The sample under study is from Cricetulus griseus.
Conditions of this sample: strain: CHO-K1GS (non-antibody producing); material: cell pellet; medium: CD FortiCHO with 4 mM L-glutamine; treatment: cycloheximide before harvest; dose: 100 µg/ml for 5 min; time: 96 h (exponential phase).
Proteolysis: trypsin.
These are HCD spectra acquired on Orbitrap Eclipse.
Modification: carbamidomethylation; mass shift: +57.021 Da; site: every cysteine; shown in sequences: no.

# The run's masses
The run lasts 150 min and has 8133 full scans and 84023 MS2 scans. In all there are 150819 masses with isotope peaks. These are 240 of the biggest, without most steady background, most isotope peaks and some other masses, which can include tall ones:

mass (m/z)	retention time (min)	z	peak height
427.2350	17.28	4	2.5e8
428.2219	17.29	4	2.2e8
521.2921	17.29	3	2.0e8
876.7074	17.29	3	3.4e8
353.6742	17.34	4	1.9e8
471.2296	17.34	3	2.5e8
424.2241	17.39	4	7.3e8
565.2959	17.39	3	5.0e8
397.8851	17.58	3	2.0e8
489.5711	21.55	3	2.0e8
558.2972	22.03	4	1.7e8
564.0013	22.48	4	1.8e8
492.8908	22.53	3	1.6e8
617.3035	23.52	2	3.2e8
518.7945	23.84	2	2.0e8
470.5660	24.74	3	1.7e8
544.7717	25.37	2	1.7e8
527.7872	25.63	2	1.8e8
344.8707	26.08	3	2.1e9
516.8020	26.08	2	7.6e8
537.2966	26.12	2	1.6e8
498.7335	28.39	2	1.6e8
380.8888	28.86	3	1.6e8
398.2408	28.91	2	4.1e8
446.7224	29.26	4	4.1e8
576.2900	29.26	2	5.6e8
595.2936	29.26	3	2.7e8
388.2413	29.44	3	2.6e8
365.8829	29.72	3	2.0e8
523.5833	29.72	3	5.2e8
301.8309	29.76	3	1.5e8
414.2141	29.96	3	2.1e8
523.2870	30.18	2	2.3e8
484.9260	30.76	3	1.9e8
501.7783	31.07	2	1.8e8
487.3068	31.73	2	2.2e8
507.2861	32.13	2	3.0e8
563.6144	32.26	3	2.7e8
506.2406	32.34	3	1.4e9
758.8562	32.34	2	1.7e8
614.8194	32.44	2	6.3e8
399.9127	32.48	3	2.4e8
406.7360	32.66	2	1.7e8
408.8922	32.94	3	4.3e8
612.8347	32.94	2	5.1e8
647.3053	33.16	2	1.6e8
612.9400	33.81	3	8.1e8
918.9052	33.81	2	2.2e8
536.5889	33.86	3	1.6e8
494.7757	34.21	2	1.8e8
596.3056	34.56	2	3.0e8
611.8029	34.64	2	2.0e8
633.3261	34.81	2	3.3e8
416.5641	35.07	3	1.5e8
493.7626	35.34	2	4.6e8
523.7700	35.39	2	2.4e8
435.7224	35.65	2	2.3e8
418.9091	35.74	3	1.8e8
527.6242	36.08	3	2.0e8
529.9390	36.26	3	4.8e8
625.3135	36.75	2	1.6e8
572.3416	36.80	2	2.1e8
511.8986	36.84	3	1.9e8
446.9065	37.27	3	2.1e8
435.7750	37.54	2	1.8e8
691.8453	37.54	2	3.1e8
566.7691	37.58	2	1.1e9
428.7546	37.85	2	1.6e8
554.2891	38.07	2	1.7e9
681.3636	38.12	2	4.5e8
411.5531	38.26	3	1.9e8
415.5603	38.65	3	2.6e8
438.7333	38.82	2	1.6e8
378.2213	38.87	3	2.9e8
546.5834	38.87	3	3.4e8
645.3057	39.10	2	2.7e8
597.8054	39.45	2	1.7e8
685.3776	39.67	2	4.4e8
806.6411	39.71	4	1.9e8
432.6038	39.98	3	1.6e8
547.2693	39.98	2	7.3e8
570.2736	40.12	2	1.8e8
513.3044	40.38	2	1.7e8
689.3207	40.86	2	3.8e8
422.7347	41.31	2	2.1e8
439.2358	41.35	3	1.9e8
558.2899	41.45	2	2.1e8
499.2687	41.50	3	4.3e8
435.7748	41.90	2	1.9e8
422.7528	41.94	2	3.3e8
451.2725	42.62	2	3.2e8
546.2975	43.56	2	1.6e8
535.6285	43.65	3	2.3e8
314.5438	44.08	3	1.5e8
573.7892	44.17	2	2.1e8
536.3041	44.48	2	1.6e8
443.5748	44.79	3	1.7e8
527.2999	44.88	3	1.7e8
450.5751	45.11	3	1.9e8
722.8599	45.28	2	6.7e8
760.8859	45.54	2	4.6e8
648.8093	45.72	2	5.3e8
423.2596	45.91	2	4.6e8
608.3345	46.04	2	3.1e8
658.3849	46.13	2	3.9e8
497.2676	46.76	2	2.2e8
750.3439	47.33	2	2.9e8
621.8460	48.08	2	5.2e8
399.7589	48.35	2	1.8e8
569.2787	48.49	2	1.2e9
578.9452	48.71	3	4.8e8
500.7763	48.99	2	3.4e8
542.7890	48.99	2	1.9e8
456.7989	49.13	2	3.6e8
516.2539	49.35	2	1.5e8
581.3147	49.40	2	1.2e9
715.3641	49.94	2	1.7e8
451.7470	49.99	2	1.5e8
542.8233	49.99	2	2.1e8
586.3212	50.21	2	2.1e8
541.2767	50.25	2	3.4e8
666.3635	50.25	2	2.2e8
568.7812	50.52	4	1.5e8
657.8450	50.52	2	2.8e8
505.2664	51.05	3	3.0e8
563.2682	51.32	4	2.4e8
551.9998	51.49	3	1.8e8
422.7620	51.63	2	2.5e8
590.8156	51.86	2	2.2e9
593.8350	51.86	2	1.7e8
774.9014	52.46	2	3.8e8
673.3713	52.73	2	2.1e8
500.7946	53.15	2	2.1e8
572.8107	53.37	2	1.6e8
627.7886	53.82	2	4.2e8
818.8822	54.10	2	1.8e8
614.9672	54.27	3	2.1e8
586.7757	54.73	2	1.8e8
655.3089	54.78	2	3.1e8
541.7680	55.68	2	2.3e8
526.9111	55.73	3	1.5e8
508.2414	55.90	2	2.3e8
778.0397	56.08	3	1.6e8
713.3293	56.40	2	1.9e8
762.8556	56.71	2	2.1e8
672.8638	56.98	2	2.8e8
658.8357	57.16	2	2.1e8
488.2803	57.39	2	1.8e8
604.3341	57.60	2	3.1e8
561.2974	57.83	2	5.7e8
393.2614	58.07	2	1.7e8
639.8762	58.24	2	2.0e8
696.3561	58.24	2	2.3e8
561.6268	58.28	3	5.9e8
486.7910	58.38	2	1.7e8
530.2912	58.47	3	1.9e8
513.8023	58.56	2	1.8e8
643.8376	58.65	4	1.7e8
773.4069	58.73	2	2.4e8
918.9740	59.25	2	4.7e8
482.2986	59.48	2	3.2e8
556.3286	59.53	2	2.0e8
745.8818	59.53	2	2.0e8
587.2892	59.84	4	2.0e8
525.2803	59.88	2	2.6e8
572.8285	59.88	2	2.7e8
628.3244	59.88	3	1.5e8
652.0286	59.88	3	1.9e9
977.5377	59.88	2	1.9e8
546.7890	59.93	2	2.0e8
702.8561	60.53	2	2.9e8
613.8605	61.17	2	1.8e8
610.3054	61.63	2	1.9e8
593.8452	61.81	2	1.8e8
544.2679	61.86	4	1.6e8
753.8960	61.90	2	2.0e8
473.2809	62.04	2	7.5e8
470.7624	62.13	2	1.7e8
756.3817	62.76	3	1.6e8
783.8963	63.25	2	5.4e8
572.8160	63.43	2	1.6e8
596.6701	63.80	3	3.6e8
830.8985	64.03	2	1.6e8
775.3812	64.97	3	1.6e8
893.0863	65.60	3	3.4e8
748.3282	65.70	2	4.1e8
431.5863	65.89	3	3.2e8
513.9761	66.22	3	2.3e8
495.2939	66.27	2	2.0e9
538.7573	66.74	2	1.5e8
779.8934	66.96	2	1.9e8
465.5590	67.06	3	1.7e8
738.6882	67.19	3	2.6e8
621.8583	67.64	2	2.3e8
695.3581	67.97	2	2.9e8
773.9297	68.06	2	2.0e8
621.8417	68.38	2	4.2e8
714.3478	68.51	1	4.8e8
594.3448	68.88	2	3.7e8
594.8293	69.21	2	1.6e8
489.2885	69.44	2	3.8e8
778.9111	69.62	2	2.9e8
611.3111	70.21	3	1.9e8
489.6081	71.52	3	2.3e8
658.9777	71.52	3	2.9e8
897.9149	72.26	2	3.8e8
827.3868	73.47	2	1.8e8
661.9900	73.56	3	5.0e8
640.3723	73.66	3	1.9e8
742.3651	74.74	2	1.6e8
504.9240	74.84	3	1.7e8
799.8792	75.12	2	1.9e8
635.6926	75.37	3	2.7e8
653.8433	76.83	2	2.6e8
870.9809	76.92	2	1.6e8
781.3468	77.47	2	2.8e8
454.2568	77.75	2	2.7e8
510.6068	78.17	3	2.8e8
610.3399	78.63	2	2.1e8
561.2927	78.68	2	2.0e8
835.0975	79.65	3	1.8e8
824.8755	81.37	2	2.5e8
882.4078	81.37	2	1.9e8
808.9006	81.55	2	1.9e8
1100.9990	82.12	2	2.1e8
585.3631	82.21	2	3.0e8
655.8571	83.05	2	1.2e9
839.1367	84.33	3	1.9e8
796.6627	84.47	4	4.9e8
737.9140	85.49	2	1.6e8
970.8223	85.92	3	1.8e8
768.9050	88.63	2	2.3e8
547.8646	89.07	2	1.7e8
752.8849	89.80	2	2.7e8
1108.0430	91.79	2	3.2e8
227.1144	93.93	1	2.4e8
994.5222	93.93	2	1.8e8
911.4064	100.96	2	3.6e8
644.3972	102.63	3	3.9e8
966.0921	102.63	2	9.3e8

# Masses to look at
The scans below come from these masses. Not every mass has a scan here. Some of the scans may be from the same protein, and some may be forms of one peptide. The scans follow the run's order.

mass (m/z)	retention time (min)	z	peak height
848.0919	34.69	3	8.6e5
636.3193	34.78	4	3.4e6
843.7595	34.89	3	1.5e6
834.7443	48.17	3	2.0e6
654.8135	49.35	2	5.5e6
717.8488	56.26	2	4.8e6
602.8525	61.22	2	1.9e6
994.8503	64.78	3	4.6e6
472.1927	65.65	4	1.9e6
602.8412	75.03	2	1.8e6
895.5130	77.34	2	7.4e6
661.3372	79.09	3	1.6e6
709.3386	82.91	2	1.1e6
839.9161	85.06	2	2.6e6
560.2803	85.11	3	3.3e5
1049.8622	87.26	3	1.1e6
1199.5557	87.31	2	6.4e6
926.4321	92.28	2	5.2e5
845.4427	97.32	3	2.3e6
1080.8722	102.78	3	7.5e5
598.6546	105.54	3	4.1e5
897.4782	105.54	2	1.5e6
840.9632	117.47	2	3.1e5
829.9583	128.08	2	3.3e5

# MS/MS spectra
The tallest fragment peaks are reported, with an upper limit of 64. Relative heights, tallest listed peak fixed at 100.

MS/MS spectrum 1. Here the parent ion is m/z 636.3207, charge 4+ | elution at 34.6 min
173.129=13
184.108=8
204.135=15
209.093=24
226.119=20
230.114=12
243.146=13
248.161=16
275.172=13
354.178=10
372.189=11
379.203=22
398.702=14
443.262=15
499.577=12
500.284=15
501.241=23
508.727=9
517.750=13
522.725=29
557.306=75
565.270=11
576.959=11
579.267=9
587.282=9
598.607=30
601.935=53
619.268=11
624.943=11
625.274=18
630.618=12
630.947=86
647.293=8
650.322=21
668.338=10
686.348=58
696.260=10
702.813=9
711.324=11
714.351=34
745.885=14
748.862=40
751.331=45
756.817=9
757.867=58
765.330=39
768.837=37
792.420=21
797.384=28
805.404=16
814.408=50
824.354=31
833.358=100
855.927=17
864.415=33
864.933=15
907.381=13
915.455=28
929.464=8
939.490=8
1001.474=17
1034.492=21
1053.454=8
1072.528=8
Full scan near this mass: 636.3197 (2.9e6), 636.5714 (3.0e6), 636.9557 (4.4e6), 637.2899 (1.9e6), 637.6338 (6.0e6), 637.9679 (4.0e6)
Proposed sequence: NEGHEEKPLPPAQSLTQEGGPAAGK
Estimated confidence: 99%
Source protein: Microtubule-associated protein 6 isoform X3 (Map6, A0A9J7FQ74)
Assignments: [(204.135, "y2"), (226.119, "internal GPA"), (230.114, "internal TQ"), (275.172, "y3"), (398.702, "y9-H2O 2+"), (443.262, "y5"), (500.284, "y6"), (517.750, "b9 2+"), (557.306, "y7"), (576.959, "b16 3+"), (650.322, "b12 2+"), (668.338, "y8-H2O"), (686.348, "y8"), (696.260, "b6"), (714.351, "b13 2+"), (745.885, "y16-H2O 2+"), (748.862, "b14-H2O 2+"), (757.867, "b14 2+"), (797.384, "y9-NH3"), (805.404, "b15-H2O 2+"), (814.408, "y9"), (824.354, "b7"), (855.927, "b16-H2O 2+"), (864.933, "b16 2+"), (915.455, "y10"), (1034.492, "b9")]
Likely also present: NKEDQYEHLDAADMTK [z=3] - b2 243.146, y2 248.161, b3 372.189, y3 379.203, y5 565.270, y7 751.331, y8 864.415, b7 907.381, y9 1001.474

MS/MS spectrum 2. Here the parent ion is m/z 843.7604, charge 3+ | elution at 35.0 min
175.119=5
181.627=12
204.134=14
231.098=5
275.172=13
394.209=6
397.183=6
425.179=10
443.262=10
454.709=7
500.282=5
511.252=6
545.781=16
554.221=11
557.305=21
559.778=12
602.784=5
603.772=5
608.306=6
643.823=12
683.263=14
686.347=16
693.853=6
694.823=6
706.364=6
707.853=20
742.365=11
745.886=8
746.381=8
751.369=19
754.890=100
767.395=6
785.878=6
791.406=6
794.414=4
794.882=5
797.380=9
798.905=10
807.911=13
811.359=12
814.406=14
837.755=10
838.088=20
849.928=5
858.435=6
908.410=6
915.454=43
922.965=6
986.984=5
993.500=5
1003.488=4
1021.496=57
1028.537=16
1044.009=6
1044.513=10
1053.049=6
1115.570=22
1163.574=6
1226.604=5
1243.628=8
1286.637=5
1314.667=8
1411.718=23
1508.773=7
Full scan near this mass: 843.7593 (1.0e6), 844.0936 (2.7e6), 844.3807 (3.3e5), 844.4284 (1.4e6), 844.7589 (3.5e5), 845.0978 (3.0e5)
Proposed sequence: TEGHEEKPLPPAQSLTQEGGPAAGK
Estimated confidence: 99%
Source protein: Microtubule-associated protein 6 isoform X3 (Map6, A0A9J7FQ74)
Assignments: [(204.134, "y2"), (231.098, "b2"), (275.172, "y3"), (394.209, "internal PPAQ"), (397.183, "a4"), (425.179, "b4"), (443.262, "y5"), (454.709, "b8 2+"), (500.282, "y6"), (511.252, "b9 2+"), (554.221, "b5"), (557.305, "y7"), (559.778, "b10 2+"), (608.306, "b11 2+"), (643.823, "b12 2+"), (683.263, "b6"), (686.347, "y8"), (706.364, "y15 2+"), (707.853, "b13 2+"), (742.365, "b14-H2O 2+"), (745.886, "y16-H2O 2+"), (746.381, "y16-NH3 2+"), (751.369, "b14 2+"), (754.890, "y16 2+"), (797.380, "y9-NH3"), (798.905, "b15-H2O 2+"), (807.911, "b15 2+"), (811.359, "b7"), (814.406, "y9"), (837.755, "precursor-H2O 3+"), (838.088, "precursor-NH3 3+"), (849.928, "b16-NH3 2+"), (858.435, "b16 2+"), (908.410, "b8"), (915.454, "y10"), (986.984, "b18 2+"), (993.500, "a9"), (1003.488, "b9-H2O"), (1021.496, "b9"), (1028.537, "y11"), (1044.009, "b20 2+"), (1044.513, "b20 2+ M+1"), (1053.049, "y21 2+"), (1115.570, "y12"), (1163.574, "b23 2+"), (1226.604, "y13-NH3"), (1243.628, "y13"), (1286.637, "b12"), (1314.667, "y14"), (1411.718, "y15"), (1508.773, "y16")]

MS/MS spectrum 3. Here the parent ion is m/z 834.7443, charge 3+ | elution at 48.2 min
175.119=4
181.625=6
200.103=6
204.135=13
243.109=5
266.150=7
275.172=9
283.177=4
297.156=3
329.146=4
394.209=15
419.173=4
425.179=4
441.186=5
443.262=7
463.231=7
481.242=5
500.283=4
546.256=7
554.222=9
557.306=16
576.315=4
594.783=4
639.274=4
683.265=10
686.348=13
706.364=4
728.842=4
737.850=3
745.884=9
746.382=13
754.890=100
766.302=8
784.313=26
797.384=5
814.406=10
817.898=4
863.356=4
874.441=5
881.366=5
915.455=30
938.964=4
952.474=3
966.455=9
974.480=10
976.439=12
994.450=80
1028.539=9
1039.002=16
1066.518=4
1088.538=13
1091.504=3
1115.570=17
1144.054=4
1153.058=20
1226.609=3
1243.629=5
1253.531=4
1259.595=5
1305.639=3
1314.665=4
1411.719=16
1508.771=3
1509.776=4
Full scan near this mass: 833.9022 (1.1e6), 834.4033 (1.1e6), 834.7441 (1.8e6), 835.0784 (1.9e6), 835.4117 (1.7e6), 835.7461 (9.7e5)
Proposed sequence: TEGHEETPLPPAQSLTQEGGPAAGK
Estimated confidence: 99%
Source protein: Microtubule-associated protein 6 isoform X3 (Map6, A0A9J7FQ74)
Assignments: [(200.103, "internal AQ"), (204.135, "y2"), (266.150, "internal PPA"), (275.172, "y3"), (297.156, "internal PAQ"), (394.209, "internal PPAQ"), (425.179, "b4"), (441.186, "b8 2+"), (443.262, "y5"), (481.242, "internal PPAQS"), (500.283, "y6"), (546.256, "b10 2+"), (554.222, "b5"), (557.306, "y7"), (594.783, "b11 2+"), (683.265, "b6"), (686.348, "y8"), (706.364, "y15 2+"), (728.842, "b14-H2O 2+"), (737.850, "b14 2+"), (745.884, "y16-H2O 2+"), (746.382, "y16-NH3 2+"), (754.890, "y16 2+"), (766.302, "b7-H2O"), (784.313, "b7"), (797.384, "y9-NH3"), (814.406, "y9"), (863.356, "b8-H2O"), (881.366, "b8"), (915.455, "y10"), (966.455, "a9"), (976.439, "b9-H2O"), (994.450, "b9"), (1028.539, "y11"), (1091.504, "b10"), (1115.570, "y12"), (1226.609, "y13-NH3"), (1243.629, "y13"), (1259.595, "b12"), (1314.665, "y14"), (1411.719, "y15"), (1508.771, "y16"), (1509.776, "y16 M+1")]

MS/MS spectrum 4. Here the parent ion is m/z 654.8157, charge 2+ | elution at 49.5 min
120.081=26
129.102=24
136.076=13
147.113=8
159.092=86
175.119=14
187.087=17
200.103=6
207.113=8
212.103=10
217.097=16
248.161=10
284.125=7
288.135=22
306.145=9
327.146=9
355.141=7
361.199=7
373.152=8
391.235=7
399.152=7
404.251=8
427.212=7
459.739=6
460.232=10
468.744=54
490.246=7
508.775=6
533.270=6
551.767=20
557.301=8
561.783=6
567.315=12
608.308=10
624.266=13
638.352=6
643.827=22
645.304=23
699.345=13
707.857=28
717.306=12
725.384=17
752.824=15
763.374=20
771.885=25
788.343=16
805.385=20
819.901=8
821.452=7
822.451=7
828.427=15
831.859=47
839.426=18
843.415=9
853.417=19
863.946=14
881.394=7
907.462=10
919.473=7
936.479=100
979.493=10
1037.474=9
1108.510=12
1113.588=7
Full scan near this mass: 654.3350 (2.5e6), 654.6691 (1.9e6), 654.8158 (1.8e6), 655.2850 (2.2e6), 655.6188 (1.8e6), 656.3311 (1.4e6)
Proposed sequence: EGWPNSAYGVTK
Estimated confidence: 99%
Source protein: Carbonyl reductase (NADPH) (CHCR2, Q924V2)
Assignments: [(129.102, "y1-H2O"), (136.076, "immonium Y"), (147.113, "y1"), (159.092, "immonium W"), (248.161, "y2"), (355.141, "b3-H2O"), (373.152, "b3"), (404.251, "y4"), (459.739, "y9-H2O 2+"), (460.232, "y9-NH3 2+"), (468.744, "y9 2+"), (561.783, "y10 2+"), (567.315, "y5"), (638.352, "y6"), (725.384, "y7"), (839.426, "y8"), (936.479, "y9")]

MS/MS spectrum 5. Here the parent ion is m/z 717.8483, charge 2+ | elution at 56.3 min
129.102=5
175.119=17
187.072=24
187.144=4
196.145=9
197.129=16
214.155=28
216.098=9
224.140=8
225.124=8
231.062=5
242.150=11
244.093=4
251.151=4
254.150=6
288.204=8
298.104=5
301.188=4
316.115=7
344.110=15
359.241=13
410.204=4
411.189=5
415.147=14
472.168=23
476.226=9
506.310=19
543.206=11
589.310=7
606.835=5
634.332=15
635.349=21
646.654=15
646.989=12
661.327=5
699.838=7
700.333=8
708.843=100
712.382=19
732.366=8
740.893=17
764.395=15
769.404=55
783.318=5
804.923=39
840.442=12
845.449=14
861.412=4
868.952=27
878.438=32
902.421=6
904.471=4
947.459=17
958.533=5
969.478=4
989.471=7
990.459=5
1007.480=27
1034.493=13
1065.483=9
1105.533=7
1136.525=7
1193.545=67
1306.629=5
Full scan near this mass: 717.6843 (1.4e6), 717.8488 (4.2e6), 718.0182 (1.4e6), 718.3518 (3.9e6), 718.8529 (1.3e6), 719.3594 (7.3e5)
Proposed sequence: QLGEENEEFALR
Estimated confidence: 99%
Source protein: Lipid droplet-regulating VLDL assembly factor AUP1 (Aup1, A0A8C2QH76)
Assignments: [(175.119, "y1"), (187.072, "internal GE"), (214.155, "a2"), (216.098, "internal EN-CO"), (224.140, "b2-H2O"), (225.124, "b2-NH3"), (242.150, "b2"), (244.093, "internal EN"), (288.204, "y2"), (298.104, "internal GEE-H2O"), (316.115, "internal GEE"), (359.241, "y3"), (410.204, "b4-H2O"), (411.189, "b4-NH3"), (506.310, "y4"), (635.349, "y5"), (708.843, "precursor-H2O 2+"), (764.395, "y6"), (783.318, "b7-NH3"), (861.412, "y7-NH3"), (878.438, "y7"), (989.471, "y8-H2O"), (990.459, "y8-NH3"), (1007.480, "y8"), (1136.525, "y9"), (1193.545, "y10"), (1306.629, "y11")]

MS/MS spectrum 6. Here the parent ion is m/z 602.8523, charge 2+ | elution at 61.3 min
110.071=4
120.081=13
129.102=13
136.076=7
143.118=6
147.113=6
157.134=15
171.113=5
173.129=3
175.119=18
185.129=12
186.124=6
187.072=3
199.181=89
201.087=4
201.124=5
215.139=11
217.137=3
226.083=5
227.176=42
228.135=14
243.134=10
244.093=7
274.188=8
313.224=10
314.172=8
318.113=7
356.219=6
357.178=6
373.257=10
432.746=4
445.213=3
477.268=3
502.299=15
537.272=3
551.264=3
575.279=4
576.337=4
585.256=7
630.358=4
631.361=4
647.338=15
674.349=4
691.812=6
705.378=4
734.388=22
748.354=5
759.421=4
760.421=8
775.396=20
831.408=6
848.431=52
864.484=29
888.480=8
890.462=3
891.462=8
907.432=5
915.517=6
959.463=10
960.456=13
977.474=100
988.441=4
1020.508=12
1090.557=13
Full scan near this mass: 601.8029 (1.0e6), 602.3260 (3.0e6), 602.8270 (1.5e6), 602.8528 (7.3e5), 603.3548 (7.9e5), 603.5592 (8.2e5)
Proposed sequence: VAGIPLAYSSVK
Estimated confidence: 90%
Source protein: ADP-ribosylhydrolase ARH3 (Adprs, A0A8C2N2N6)
Assignments: [(129.102, "y1-H2O"), (136.076, "immonium Y"), (143.118, "a2"), (147.113, "y1"), (171.113, "b2"), (228.135, "b3"), (432.746, "y8 2+"), (864.484, "y8")]
Likely also present: LLENMTEVVR [z=2] - y1 175.119, b2 227.176, y2 274.188, b3 356.219, y3 373.257, y4 502.299, y6 734.388, y7 848.431, y8 977.474, y9 1090.557

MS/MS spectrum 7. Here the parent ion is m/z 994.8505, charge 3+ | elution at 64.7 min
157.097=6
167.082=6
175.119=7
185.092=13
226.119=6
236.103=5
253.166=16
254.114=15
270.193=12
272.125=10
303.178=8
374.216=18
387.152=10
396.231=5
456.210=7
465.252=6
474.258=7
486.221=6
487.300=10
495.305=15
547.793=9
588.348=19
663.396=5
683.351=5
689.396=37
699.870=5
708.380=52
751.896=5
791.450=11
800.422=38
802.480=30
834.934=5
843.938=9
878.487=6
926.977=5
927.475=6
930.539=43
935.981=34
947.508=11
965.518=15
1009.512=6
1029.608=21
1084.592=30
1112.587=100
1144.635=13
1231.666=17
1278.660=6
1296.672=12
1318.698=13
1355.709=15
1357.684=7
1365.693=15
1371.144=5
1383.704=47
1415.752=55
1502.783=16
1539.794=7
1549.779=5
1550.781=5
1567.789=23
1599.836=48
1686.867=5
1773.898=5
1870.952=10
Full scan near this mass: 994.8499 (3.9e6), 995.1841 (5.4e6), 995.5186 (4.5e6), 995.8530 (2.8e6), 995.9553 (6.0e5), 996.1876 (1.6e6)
Proposed sequence: LRPQPAQSSFPSSPSPSSDVQLTTLAQR
Estimated confidence: 99%
Source protein: Lipid droplet-regulating VLDL assembly factor AUP1 (Aup1, A0A8C2QH76)
Assignments: [(157.097, "internal PS-CO"), (167.082, "internal PS-H2O"), (175.119, "y1"), (185.092, "internal PS"), (226.119, "internal PQ"), (253.166, "b2-NH3"), (254.114, "internal PSS-H2O"), (270.193, "b2"), (272.125, "internal PSS"), (303.178, "y2"), (374.216, "y3"), (387.152, "internal PSSD"), (396.231, "b7 2+"), (456.210, "internal PSSPS"), (474.258, "b9-H2O 2+"), (486.221, "internal PSSDV"), (487.300, "y4"), (495.305, "b4"), (547.793, "b10-H2O 2+"), (588.348, "y5"), (663.396, "b6"), (683.351, "b13-H2O 2+"), (689.396, "y6"), (699.870, "y13-NH3 2+"), (708.380, "y13 2+"), (751.896, "y14 2+"), (791.450, "b7"), (800.422, "y15 2+"), (802.480, "y7"), (834.934, "y16-H2O 2+"), (843.938, "y16 2+"), (878.487, "b8"), (926.977, "y18-H2O 2+"), (927.475, "y18-NH3 2+"), (930.539, "y8"), (935.981, "y18 2+"), (947.508, "b9-H2O"), (965.518, "b9"), (1009.512, "y19 2+"), (1029.608, "y9"), (1084.592, "a10"), (1112.587, "b10"), (1144.635, "y10"), (1231.666, "y11"), (1278.660, "b12-H2O"), (1296.672, "b12"), (1318.698, "y12"), (1355.709, "a13"), (1365.693, "b13-H2O"), (1383.704, "b13"), (1415.752, "y13"), (1502.783, "y14"), (1539.794, "a15"), (1549.779, "b15-H2O"), (1550.781, "b15-H2O M+1"), (1567.789, "b15"), (1599.836, "y15"), (1686.867, "y16"), (1773.898, "y17"), (1870.952, "y18")]

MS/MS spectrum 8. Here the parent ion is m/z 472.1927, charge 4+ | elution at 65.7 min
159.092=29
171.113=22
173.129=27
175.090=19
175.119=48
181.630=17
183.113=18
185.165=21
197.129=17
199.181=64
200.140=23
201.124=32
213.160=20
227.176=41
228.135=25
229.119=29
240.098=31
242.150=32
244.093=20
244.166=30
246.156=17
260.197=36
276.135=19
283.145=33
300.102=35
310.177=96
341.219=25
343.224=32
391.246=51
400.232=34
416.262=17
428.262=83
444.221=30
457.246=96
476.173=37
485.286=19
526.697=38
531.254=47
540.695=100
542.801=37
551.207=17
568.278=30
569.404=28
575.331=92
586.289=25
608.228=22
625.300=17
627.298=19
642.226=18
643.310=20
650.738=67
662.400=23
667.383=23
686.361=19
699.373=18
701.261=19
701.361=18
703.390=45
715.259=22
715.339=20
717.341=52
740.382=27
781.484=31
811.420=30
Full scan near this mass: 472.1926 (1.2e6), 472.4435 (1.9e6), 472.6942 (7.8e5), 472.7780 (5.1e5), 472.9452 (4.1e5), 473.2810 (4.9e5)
Proposed sequence: unknown

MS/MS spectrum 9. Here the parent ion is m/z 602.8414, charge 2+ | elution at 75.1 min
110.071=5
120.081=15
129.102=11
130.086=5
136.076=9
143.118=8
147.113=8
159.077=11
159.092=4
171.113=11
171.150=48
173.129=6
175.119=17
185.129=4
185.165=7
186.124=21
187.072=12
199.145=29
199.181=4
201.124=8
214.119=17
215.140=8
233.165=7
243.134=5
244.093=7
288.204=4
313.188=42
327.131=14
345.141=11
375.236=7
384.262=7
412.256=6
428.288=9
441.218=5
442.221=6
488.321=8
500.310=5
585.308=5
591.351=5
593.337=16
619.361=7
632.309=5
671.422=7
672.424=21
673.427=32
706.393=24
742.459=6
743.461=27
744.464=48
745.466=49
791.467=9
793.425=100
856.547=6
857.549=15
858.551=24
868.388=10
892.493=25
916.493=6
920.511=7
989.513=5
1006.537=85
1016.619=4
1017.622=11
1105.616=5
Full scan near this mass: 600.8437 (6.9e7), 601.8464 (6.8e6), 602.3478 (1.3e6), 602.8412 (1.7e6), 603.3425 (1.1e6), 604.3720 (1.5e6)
Proposed sequence: VVNVSSMLSLR
Estimated confidence: 99%
Source protein: Carbonyl reductase (NADPH) (CHCR2, Q924V2)
Assignments: [(171.150, "a2"), (173.129, "internal LS-CO"), (175.119, "y1"), (186.124, "internal VN-CO"), (199.145, "b2"), (201.124, "internal LS"), (214.119, "internal VN"), (288.204, "y2"), (313.188, "b3"), (375.236, "y3"), (384.262, "a4"), (412.256, "b4"), (488.321, "y4"), (619.361, "y5"), (706.393, "y6"), (793.425, "y7"), (892.493, "y8"), (989.513, "y9-NH3"), (1006.537, "y9"), (1105.616, "y10")]

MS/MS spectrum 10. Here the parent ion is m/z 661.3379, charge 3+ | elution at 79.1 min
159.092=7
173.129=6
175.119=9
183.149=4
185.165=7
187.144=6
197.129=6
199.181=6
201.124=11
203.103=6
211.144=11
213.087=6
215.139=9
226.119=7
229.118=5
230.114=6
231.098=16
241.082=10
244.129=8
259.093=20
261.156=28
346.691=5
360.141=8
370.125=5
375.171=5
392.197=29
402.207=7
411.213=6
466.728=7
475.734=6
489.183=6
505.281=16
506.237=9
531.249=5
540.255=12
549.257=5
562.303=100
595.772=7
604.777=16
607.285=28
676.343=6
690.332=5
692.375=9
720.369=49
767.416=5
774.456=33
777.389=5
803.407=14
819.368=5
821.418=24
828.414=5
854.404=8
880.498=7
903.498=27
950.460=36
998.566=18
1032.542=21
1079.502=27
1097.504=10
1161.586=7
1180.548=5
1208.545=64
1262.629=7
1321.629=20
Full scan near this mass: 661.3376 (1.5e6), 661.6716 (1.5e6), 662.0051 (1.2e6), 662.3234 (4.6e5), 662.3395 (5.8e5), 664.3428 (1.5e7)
Proposed sequence: FRSDTITEEELVGLMNK
Estimated confidence: 99%
Source protein: Carbonyl reductase (NADPH) (CHCR2, Q924V2)
Assignments: [(187.144, "internal TI-CO"), (197.129, "internal TI-H2O"), (203.103, "internal TE-CO"), (213.087, "internal TE-H2O"), (215.139, "internal TI"), (231.098, "internal TE"), (241.082, "internal EE-H2O"), (244.129, "y2-NH3"), (259.093, "internal EE"), (261.156, "y2"), (360.141, "internal TEE"), (375.171, "y3-NH3"), (392.197, "y3"), (402.207, "b7-H2O 2+"), (411.213, "b7 2+"), (466.728, "b8-H2O 2+"), (475.734, "b8 2+"), (489.183, "internal TEEE"), (505.281, "y4"), (506.237, "b4"), (531.249, "b9-H2O 2+"), (540.255, "b9 2+"), (562.303, "y5"), (595.772, "b10-H2O 2+"), (604.777, "b10 2+"), (607.285, "b5"), (692.375, "a6"), (720.369, "b6"), (774.456, "y7"), (803.407, "b7-H2O"), (821.418, "b7"), (903.498, "y8"), (950.460, "b8"), (1032.542, "y9"), (1079.502, "b9"), (1161.586, "y10"), (1180.548, "a10"), (1208.545, "b10"), (1262.629, "y11"), (1321.629, "b11")]

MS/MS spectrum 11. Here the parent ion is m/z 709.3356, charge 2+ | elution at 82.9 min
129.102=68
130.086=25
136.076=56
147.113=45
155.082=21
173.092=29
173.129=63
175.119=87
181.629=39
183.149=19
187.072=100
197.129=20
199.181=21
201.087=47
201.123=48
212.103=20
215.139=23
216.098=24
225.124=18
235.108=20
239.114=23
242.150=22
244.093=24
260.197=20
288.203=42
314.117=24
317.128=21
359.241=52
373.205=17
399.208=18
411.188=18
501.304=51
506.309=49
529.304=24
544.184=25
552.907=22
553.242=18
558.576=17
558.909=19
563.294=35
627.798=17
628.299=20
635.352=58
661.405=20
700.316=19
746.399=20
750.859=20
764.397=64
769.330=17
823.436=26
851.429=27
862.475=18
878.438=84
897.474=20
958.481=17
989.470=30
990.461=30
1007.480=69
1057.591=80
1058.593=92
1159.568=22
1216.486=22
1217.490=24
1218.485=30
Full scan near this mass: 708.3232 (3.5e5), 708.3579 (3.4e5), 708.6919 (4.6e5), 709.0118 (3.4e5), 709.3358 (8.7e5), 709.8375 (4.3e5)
Compared with scan 5, this peptide measures about 17.03 Da lighter. Shared peaks include scan 5's y1, y2, y3, y4, y5, y6, y7 and y8. Shifted by that mass: scan 5's b2 to 225.124.
Proposed sequence: [Gln->pyro-Glu]-QLGEENEEFALR
Estimated confidence: 99%
Source protein: Lipid droplet-regulating VLDL assembly factor AUP1 (Aup1, A0A8C2QH76)
Assignments: [(175.119, "y1"), (197.129, "a2"), (225.124, "b2"), (288.203, "y2"), (359.241, "y3"), (411.188, "b4"), (506.309, "y4"), (635.352, "y5"), (764.397, "y6"), (878.438, "y7"), (989.470, "y8-H2O"), (990.461, "y8-NH3"), (1007.480, "y8")]

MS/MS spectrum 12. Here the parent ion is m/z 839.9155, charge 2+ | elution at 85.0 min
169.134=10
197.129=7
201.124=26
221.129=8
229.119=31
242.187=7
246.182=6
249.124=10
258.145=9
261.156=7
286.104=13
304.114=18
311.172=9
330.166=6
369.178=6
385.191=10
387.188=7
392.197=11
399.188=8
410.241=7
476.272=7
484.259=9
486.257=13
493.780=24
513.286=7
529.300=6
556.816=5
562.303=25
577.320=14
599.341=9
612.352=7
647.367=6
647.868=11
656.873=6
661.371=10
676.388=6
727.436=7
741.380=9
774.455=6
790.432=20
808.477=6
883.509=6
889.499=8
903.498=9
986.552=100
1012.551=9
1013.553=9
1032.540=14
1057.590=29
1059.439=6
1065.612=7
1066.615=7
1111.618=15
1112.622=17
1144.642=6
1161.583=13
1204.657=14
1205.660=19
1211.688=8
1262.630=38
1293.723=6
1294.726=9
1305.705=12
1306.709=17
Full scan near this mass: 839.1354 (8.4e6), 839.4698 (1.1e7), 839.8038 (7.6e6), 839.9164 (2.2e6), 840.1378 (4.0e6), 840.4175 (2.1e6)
Relative to scan 10, the neutral mass is about 303.18 Da lighter. The peaks in common include scan 10's y2, y3, y5, y7, y8, y9, y10 and y11. Shifted by that mass: scan 10's b5 to 304.114 (b3 here).
Proposed sequence: SDTITEEELVGLMNK
Estimated confidence: 99%
Source protein: Carbonyl reductase (NADPH) (CHCR2, Q924V2)
Assignments: [(261.156, "y2"), (286.104, "b3-H2O"), (304.114, "b3"), (392.197, "y3"), (399.188, "b4-H2O"), (562.303, "y5"), (661.371, "y6"), (774.455, "y7"), (903.498, "y8"), (1032.540, "y9"), (1161.583, "y10"), (1262.630, "y11")]
Likely also present: VETGVLKPGMVVTFAPVNVTTEVK [z=3] - b2 229.119, y2 246.182, b3 330.166, b4 387.188, y4 476.272, b5 486.257, y5 577.320, b6 599.341, y6 676.388, b7 727.436, y7 790.432, y8 889.499, y9 986.552, b10 1012.551, y10 1057.590, b11 1111.618, y11 1204.657, y12 1305.705

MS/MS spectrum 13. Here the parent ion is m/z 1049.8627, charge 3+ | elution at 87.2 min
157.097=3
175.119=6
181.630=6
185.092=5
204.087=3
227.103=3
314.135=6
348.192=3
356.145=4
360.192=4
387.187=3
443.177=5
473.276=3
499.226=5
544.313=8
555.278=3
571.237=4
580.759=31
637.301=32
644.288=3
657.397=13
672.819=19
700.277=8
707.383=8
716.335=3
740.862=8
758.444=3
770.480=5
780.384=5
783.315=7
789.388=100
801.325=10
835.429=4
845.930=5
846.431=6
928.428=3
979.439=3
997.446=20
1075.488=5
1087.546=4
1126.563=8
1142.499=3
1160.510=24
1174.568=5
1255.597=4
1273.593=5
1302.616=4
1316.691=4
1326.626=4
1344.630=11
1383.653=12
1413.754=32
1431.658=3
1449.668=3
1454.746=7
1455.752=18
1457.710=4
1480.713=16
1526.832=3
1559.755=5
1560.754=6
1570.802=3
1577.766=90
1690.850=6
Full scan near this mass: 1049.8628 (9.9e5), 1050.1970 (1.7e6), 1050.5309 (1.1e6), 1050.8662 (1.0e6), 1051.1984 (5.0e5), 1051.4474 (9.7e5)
Proposed sequence: PSEEGAETPVYLALLPPGAEGPHGQFVQEK
Estimated confidence: 40%
Lower-ranked matches: SPEEGAETPVYLALLPPGAEGPHGQFVQEK [35%]
Assignments, assuming the first: [(157.097, "a2"), (185.092, "b2"), (314.135, "b3"), (348.192, "internal YLA"), (360.192, "internal PVY"), (387.187, "y3-NH3"), (443.177, "b4"), (473.276, "internal PVYL"), (544.313, "internal PVYLA"), (571.237, "b6"), (657.397, "internal PVYLAL"), (700.277, "b7"), (740.862, "y14 2+"), (780.384, "y15-H2O 2+"), (783.315, "b8-H2O"), (789.388, "y15 2+"), (801.325, "b8"), (835.429, "y7"), (845.930, "y16 2+"), (846.431, "y16 2+ M+1"), (979.439, "b10-H2O"), (997.446, "b10"), (1126.563, "y10"), (1142.499, "b11-H2O"), (1160.510, "b11"), (1255.597, "y11"), (1273.593, "b12"), (1344.630, "b13"), (1383.653, "y13"), (1457.710, "b14"), (1480.713, "y14"), (1559.755, "y15-H2O"), (1560.754, "y15-NH3"), (1570.802, "b15"), (1577.766, "y15"), (1690.850, "y16")]

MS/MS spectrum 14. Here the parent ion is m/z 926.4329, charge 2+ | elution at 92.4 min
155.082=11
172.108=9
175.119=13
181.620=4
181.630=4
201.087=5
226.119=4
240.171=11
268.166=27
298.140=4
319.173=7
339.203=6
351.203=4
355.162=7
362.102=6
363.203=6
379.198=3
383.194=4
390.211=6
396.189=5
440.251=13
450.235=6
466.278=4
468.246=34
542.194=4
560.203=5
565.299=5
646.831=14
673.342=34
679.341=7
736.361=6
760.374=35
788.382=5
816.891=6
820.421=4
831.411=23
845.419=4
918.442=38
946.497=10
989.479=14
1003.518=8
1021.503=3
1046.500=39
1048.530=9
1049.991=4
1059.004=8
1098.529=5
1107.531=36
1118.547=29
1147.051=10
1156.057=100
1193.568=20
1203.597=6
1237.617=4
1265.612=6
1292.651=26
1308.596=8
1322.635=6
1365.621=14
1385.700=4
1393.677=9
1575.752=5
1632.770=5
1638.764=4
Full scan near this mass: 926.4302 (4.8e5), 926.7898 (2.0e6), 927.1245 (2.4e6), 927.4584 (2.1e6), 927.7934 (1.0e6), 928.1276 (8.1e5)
Proposed sequence: MDDPTPFDIQAEMTLK
Estimated confidence: 90%
Source protein: a variant or close relative of Carbonyl reductase (NADPH) (CHCR2, Q924V2)
Assignments: [(362.102, "b3"), (542.194, "b5-H2O"), (560.203, "b5"), (646.831, "y11 2+"), (820.421, "y7"), (1048.530, "y9"), (1292.651, "y11")]
Likely also present: AEPGLPPPASGTAGPLGDFGASASPWAGSR [z=3] - y1 175.119, b2 201.087, b3 298.140, y3 319.173, b4 355.162, y4 390.211, b5 468.246, b6 565.299, y6 673.342, y7 760.374, y8 831.411, y9 918.442, y10 989.479, y11 1046.500, y12 1193.568, b14 1203.597, y13 1308.596, y14 1365.621, y16 1575.752, y17 1632.770

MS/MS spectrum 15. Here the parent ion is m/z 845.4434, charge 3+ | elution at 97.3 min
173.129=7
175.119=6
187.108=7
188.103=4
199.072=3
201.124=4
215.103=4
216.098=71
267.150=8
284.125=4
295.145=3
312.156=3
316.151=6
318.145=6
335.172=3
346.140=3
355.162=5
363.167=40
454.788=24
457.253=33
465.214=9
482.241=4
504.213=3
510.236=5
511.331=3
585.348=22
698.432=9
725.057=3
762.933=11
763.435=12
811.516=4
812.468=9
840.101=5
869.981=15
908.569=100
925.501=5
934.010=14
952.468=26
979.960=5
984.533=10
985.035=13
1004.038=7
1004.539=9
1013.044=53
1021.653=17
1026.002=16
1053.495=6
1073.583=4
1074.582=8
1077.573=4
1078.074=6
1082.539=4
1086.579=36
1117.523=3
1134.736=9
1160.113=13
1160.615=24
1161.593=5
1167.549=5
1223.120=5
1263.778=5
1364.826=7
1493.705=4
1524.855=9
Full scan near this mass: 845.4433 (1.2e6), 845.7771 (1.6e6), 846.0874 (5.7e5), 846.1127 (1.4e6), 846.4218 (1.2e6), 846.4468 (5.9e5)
Proposed sequence: TNFFGTQDVCTELLPLIKPQGR
Estimated confidence: 99%
Source protein: Carbonyl reductase (NADPH) (CHCR2, Q924V2)
Assignments: [(175.119, "y1"), (187.108, "internal DV-CO"), (188.103, "a2"), (199.072, "b2-NH3"), (215.103, "internal DV"), (216.098, "b2"), (267.150, "internal FF-CO"), (295.145, "internal FF"), (335.172, "a3"), (346.140, "b3-NH3"), (363.167, "b3"), (454.788, "y8 2+"), (457.253, "y4"), (482.241, "a4"), (504.213, "internal CTEL"), (510.236, "b4"), (511.331, "y9 2+"), (585.348, "y5"), (698.432, "y6"), (762.933, "y13 2+"), (763.435, "y13 2+ M+1"), (811.516, "y7"), (812.468, "y14 2+"), (869.981, "y15 2+"), (908.569, "y8"), (925.501, "y16-NH3 2+"), (934.010, "y16 2+"), (984.533, "y17 2+"), (985.035, "y17 2+ M+1"), (1004.038, "y18-H2O 2+"), (1004.539, "y18-NH3 2+"), (1013.044, "y18 2+"), (1021.653, "y9"), (1077.573, "y19-H2O 2+"), (1078.074, "y19-NH3 2+"), (1086.579, "y19 2+"), (1134.736, "y10"), (1160.113, "y20 2+"), (1160.615, "y20 2+ M+1"), (1263.778, "y11"), (1364.826, "y12"), (1524.855, "y13")]

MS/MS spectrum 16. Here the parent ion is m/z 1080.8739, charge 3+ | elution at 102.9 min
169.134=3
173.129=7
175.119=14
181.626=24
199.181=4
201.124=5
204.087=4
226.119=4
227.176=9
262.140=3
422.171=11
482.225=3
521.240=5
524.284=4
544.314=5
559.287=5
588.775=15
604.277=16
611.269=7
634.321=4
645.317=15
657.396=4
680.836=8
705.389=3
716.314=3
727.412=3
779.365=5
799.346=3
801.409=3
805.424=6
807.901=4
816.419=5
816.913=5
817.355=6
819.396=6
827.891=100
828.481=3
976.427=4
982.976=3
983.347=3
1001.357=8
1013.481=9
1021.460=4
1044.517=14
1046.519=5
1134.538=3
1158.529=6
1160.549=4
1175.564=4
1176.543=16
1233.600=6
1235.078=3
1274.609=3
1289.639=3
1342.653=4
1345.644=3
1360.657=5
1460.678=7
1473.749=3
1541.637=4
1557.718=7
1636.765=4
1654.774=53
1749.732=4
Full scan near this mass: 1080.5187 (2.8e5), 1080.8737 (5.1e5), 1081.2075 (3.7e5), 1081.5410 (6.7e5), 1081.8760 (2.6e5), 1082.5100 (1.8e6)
Proposed sequence: TVEEGAETPVYLALLPPDATEPQGQLVCDK
Estimated confidence: 99%
Source protein: a variant or close relative of Carbonyl reductase (NADPH) (CHCR2, Q924V2)
Assignments: [(173.129, "a2"), (199.181, "internal LL-CO"), (201.124, "b2"), (226.119, "internal PQ"), (227.176, "internal LL"), (262.140, "y2"), (422.171, "y3"), (482.225, "internal PPDAT"), (521.240, "y4"), (524.284, "internal PQGQL"), (544.314, "internal PVYLA"), (611.269, "internal PPDATE"), (634.321, "y5"), (657.396, "internal PVYLAL"), (716.314, "b7"), (779.365, "y14 2+"), (799.346, "b8-H2O"), (817.355, "b8"), (819.396, "y7"), (827.891, "y15 2+"), (1013.481, "b10"), (1044.517, "y9"), (1158.529, "b11-H2O"), (1176.543, "b11"), (1274.609, "y11"), (1289.639, "b12"), (1342.653, "b13-H2O"), (1345.644, "y12"), (1360.657, "b13"), (1460.678, "y13"), (1473.749, "b14"), (1557.718, "y14"), (1636.765, "y15-H2O"), (1654.774, "y15")]

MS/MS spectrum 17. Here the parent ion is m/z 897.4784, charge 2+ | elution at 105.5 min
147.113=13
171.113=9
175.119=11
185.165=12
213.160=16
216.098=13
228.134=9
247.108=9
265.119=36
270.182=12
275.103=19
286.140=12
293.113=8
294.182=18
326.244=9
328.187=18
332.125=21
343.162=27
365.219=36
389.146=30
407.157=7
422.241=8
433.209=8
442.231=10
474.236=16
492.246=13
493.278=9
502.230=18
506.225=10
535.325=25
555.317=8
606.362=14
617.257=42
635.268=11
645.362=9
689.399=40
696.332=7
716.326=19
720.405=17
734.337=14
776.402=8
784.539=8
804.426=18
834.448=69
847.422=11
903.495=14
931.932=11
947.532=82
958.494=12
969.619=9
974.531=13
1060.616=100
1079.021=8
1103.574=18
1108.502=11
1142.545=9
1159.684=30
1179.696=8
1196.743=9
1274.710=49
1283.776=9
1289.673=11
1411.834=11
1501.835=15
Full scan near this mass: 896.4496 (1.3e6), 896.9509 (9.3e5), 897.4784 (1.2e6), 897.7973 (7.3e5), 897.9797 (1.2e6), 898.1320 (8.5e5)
Proposed sequence: EYGGLDVLINNAGIAFK
Estimated confidence: 99%
Source protein: Carbonyl reductase (NADPH) (CHCR2, Q924V2)
Assignments: [(147.113, "y1"), (171.113, "internal GL"), (228.134, "internal IN"), (265.119, "a2"), (275.103, "b2-H2O"), (286.140, "internal GLD"), (293.113, "b2"), (294.182, "y2"), (326.244, "internal VLI"), (332.125, "b3-H2O"), (343.162, "internal GGLD"), (365.219, "y3"), (389.146, "b4-H2O"), (407.157, "b4"), (502.230, "b5-H2O"), (535.325, "y5"), (606.362, "y6"), (617.257, "b6-H2O"), (635.268, "b6"), (716.326, "b7-H2O"), (720.405, "y7"), (734.337, "b7"), (834.448, "y8"), (847.422, "b8"), (947.532, "y9"), (1060.616, "y10"), (1159.684, "y11"), (1274.710, "y12"), (1501.835, "y15")]
Likely also present: VIDVFAMPQSGTGVSVEAVDPVFQAK [z=3] - b2 213.160, b3 328.187, y4 493.278, b6 645.362, y6 689.399, b7 776.402, y7 804.426, y8 903.495, y9 974.531, y10 1103.574, y12 1289.673

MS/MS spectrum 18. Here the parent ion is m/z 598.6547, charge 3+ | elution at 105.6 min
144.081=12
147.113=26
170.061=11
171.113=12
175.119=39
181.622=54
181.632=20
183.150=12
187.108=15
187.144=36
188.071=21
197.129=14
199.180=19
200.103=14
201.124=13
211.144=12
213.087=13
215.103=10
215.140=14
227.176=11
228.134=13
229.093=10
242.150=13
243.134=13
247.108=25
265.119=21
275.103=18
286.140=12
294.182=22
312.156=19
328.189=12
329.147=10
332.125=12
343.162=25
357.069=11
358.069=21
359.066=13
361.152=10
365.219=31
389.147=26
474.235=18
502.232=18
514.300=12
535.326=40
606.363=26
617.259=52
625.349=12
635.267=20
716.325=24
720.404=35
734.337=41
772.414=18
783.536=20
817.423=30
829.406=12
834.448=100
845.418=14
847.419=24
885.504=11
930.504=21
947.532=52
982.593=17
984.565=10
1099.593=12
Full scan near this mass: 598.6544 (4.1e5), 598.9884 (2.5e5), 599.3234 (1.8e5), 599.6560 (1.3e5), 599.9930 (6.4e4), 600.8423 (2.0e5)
Same neutral mass as scan 17, in a different charge state and at about the same time. The peaks in common include that scan's y1, y2, y3, y5, y6, y7, y8 and y9.
Proposed sequence: EYGGLDVLINNAGIAFK
Estimated confidence: 99%
Source protein: Carbonyl reductase (NADPH) (CHCR2, Q924V2)
Assignments: [(147.113, "y1"), (171.113, "internal GL"), (187.108, "internal DV-CO"), (199.180, "internal LI-CO"), (215.103, "internal DV"), (227.176, "internal LI"), (228.134, "internal IN"), (229.093, "internal NN"), (242.150, "internal AGI"), (265.119, "a2"), (275.103, "b2-H2O"), (286.140, "internal GLD"), (294.182, "y2"), (328.189, "internal LDV"), (332.125, "b3-H2O"), (343.162, "internal GGLD"), (365.219, "y3"), (389.147, "b4-H2O"), (502.232, "b5-H2O"), (535.326, "y5"), (606.363, "y6"), (617.259, "b6-H2O"), (635.267, "b6"), (716.325, "b7-H2O"), (720.404, "y7"), (734.337, "b7"), (817.423, "y8-NH3"), (829.406, "b8-H2O"), (834.448, "y8"), (847.419, "b8"), (930.504, "y9-NH3"), (947.532, "y9")]

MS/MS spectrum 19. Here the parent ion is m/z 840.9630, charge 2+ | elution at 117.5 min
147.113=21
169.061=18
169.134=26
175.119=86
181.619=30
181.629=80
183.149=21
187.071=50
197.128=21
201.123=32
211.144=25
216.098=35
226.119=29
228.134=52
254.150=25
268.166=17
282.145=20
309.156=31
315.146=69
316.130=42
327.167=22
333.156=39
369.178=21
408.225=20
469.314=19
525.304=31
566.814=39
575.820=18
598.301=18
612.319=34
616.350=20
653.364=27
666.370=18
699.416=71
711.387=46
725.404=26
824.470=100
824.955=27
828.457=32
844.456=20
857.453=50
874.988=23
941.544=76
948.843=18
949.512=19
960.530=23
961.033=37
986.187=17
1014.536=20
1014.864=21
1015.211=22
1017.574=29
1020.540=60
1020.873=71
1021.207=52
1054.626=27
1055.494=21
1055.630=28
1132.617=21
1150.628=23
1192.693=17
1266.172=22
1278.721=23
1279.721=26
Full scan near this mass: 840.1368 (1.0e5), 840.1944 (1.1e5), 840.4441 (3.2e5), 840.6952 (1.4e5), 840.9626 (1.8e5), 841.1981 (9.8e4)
Proposed sequence: GRAAVQQLQAEGLSPR
Estimated confidence: 30%
Source protein: a variant or close relative of Carbonyl reductase (NADPH) (CHCR2, Q924V2), if the peptide is right
Assignments: [(175.119, "y1"), (711.387, "b7"), (725.404, "y14-H2O 2+"), (824.470, "b8"), (857.453, "y8")]

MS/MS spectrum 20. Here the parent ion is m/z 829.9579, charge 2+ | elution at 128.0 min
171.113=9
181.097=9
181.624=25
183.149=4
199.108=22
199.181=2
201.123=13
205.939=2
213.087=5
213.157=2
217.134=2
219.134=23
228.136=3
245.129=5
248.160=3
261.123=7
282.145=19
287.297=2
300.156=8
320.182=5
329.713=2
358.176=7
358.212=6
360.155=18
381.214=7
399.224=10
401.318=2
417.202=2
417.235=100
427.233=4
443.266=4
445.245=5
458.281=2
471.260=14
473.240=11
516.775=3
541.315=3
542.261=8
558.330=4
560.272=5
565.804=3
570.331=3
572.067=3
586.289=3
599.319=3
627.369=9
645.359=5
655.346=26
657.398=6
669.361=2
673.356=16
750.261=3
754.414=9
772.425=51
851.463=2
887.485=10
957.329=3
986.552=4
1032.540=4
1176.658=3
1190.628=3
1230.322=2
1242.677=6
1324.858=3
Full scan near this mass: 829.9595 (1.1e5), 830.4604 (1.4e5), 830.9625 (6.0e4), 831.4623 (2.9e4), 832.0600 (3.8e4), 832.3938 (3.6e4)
Proposed sequence: not identified

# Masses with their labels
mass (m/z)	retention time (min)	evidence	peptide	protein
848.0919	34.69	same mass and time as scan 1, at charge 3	NEGHEEKPLPPAQSLTQEGGPAAGK	Map6
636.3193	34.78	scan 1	NEGHEEKPLPPAQSLTQEGGPAAGK	Map6
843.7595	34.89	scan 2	TEGHEEKPLPPAQSLTQEGGPAAGK	Map6
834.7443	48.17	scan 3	TEGHEETPLPPAQSLTQEGGPAAGK	Map6
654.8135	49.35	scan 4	EGWPNSAYGVTK	CHCR2
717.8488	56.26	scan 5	QLGEENEEFALR	Aup1
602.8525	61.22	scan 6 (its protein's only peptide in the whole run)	VAGIPLAYSSVK	Adprs (rests on one peptide)
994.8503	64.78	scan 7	LRPQPAQSSFPSSPSPSSDVQLTTLAQR	Aup1
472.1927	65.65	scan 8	unlabelled	-
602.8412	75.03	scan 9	VVNVSSMLSLR	CHCR2
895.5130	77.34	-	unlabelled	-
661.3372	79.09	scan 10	FRSDTITEEELVGLMNK	CHCR2
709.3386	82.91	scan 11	[Gln->pyro-Glu]-QLGEENEEFALR	Aup1
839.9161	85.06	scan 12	SDTITEEELVGLMNK	CHCR2
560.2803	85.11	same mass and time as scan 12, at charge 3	SDTITEEELVGLMNK	CHCR2
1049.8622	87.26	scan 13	PSEEGAETPVYLALLPPGAEGPHGQFVQEK (only a guess)	-
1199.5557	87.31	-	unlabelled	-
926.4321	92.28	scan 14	MDDPTPFDIQAEMTLK	a variant or close relative of CHCR2
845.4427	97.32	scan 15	TNFFGTQDVCTELLPLIKPQGR	CHCR2
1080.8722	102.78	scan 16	TVEEGAETPVYLALLPPDATEPQGQLVCDK	a variant or close relative of CHCR2
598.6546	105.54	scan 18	EYGGLDVLINNAGIAFK	CHCR2
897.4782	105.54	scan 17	EYGGLDVLINNAGIAFK	CHCR2
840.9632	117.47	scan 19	GRAAVQQLQAEGLSPR (only a guess)	a variant or close relative of CHCR2, if the peptide is right
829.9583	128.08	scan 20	unlabelled	-

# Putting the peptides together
- Scans 1, 2 and 3: 3 peptides of Microtubule-associated protein 6 isoform X3 (Map6, A0A9J7FQ74). These scans cover residues 248-272, 294-318 and 340-364 of its 957 residues.
- Scans 4, 9, 10, 12, 14, 15, 16, 17 and 18: 8 peptides of Carbonyl reductase (NADPH) (CHCR2, Q924V2) or of its close relatives. Scan 19 may belong here too.
- Scans 5, 7 and 11: 2 peptides of Lipid droplet-regulating VLDL assembly factor AUP1 (Aup1, A0A8C2QH76). These scans cover residues 261-272 and 305-332 of its 439 residues.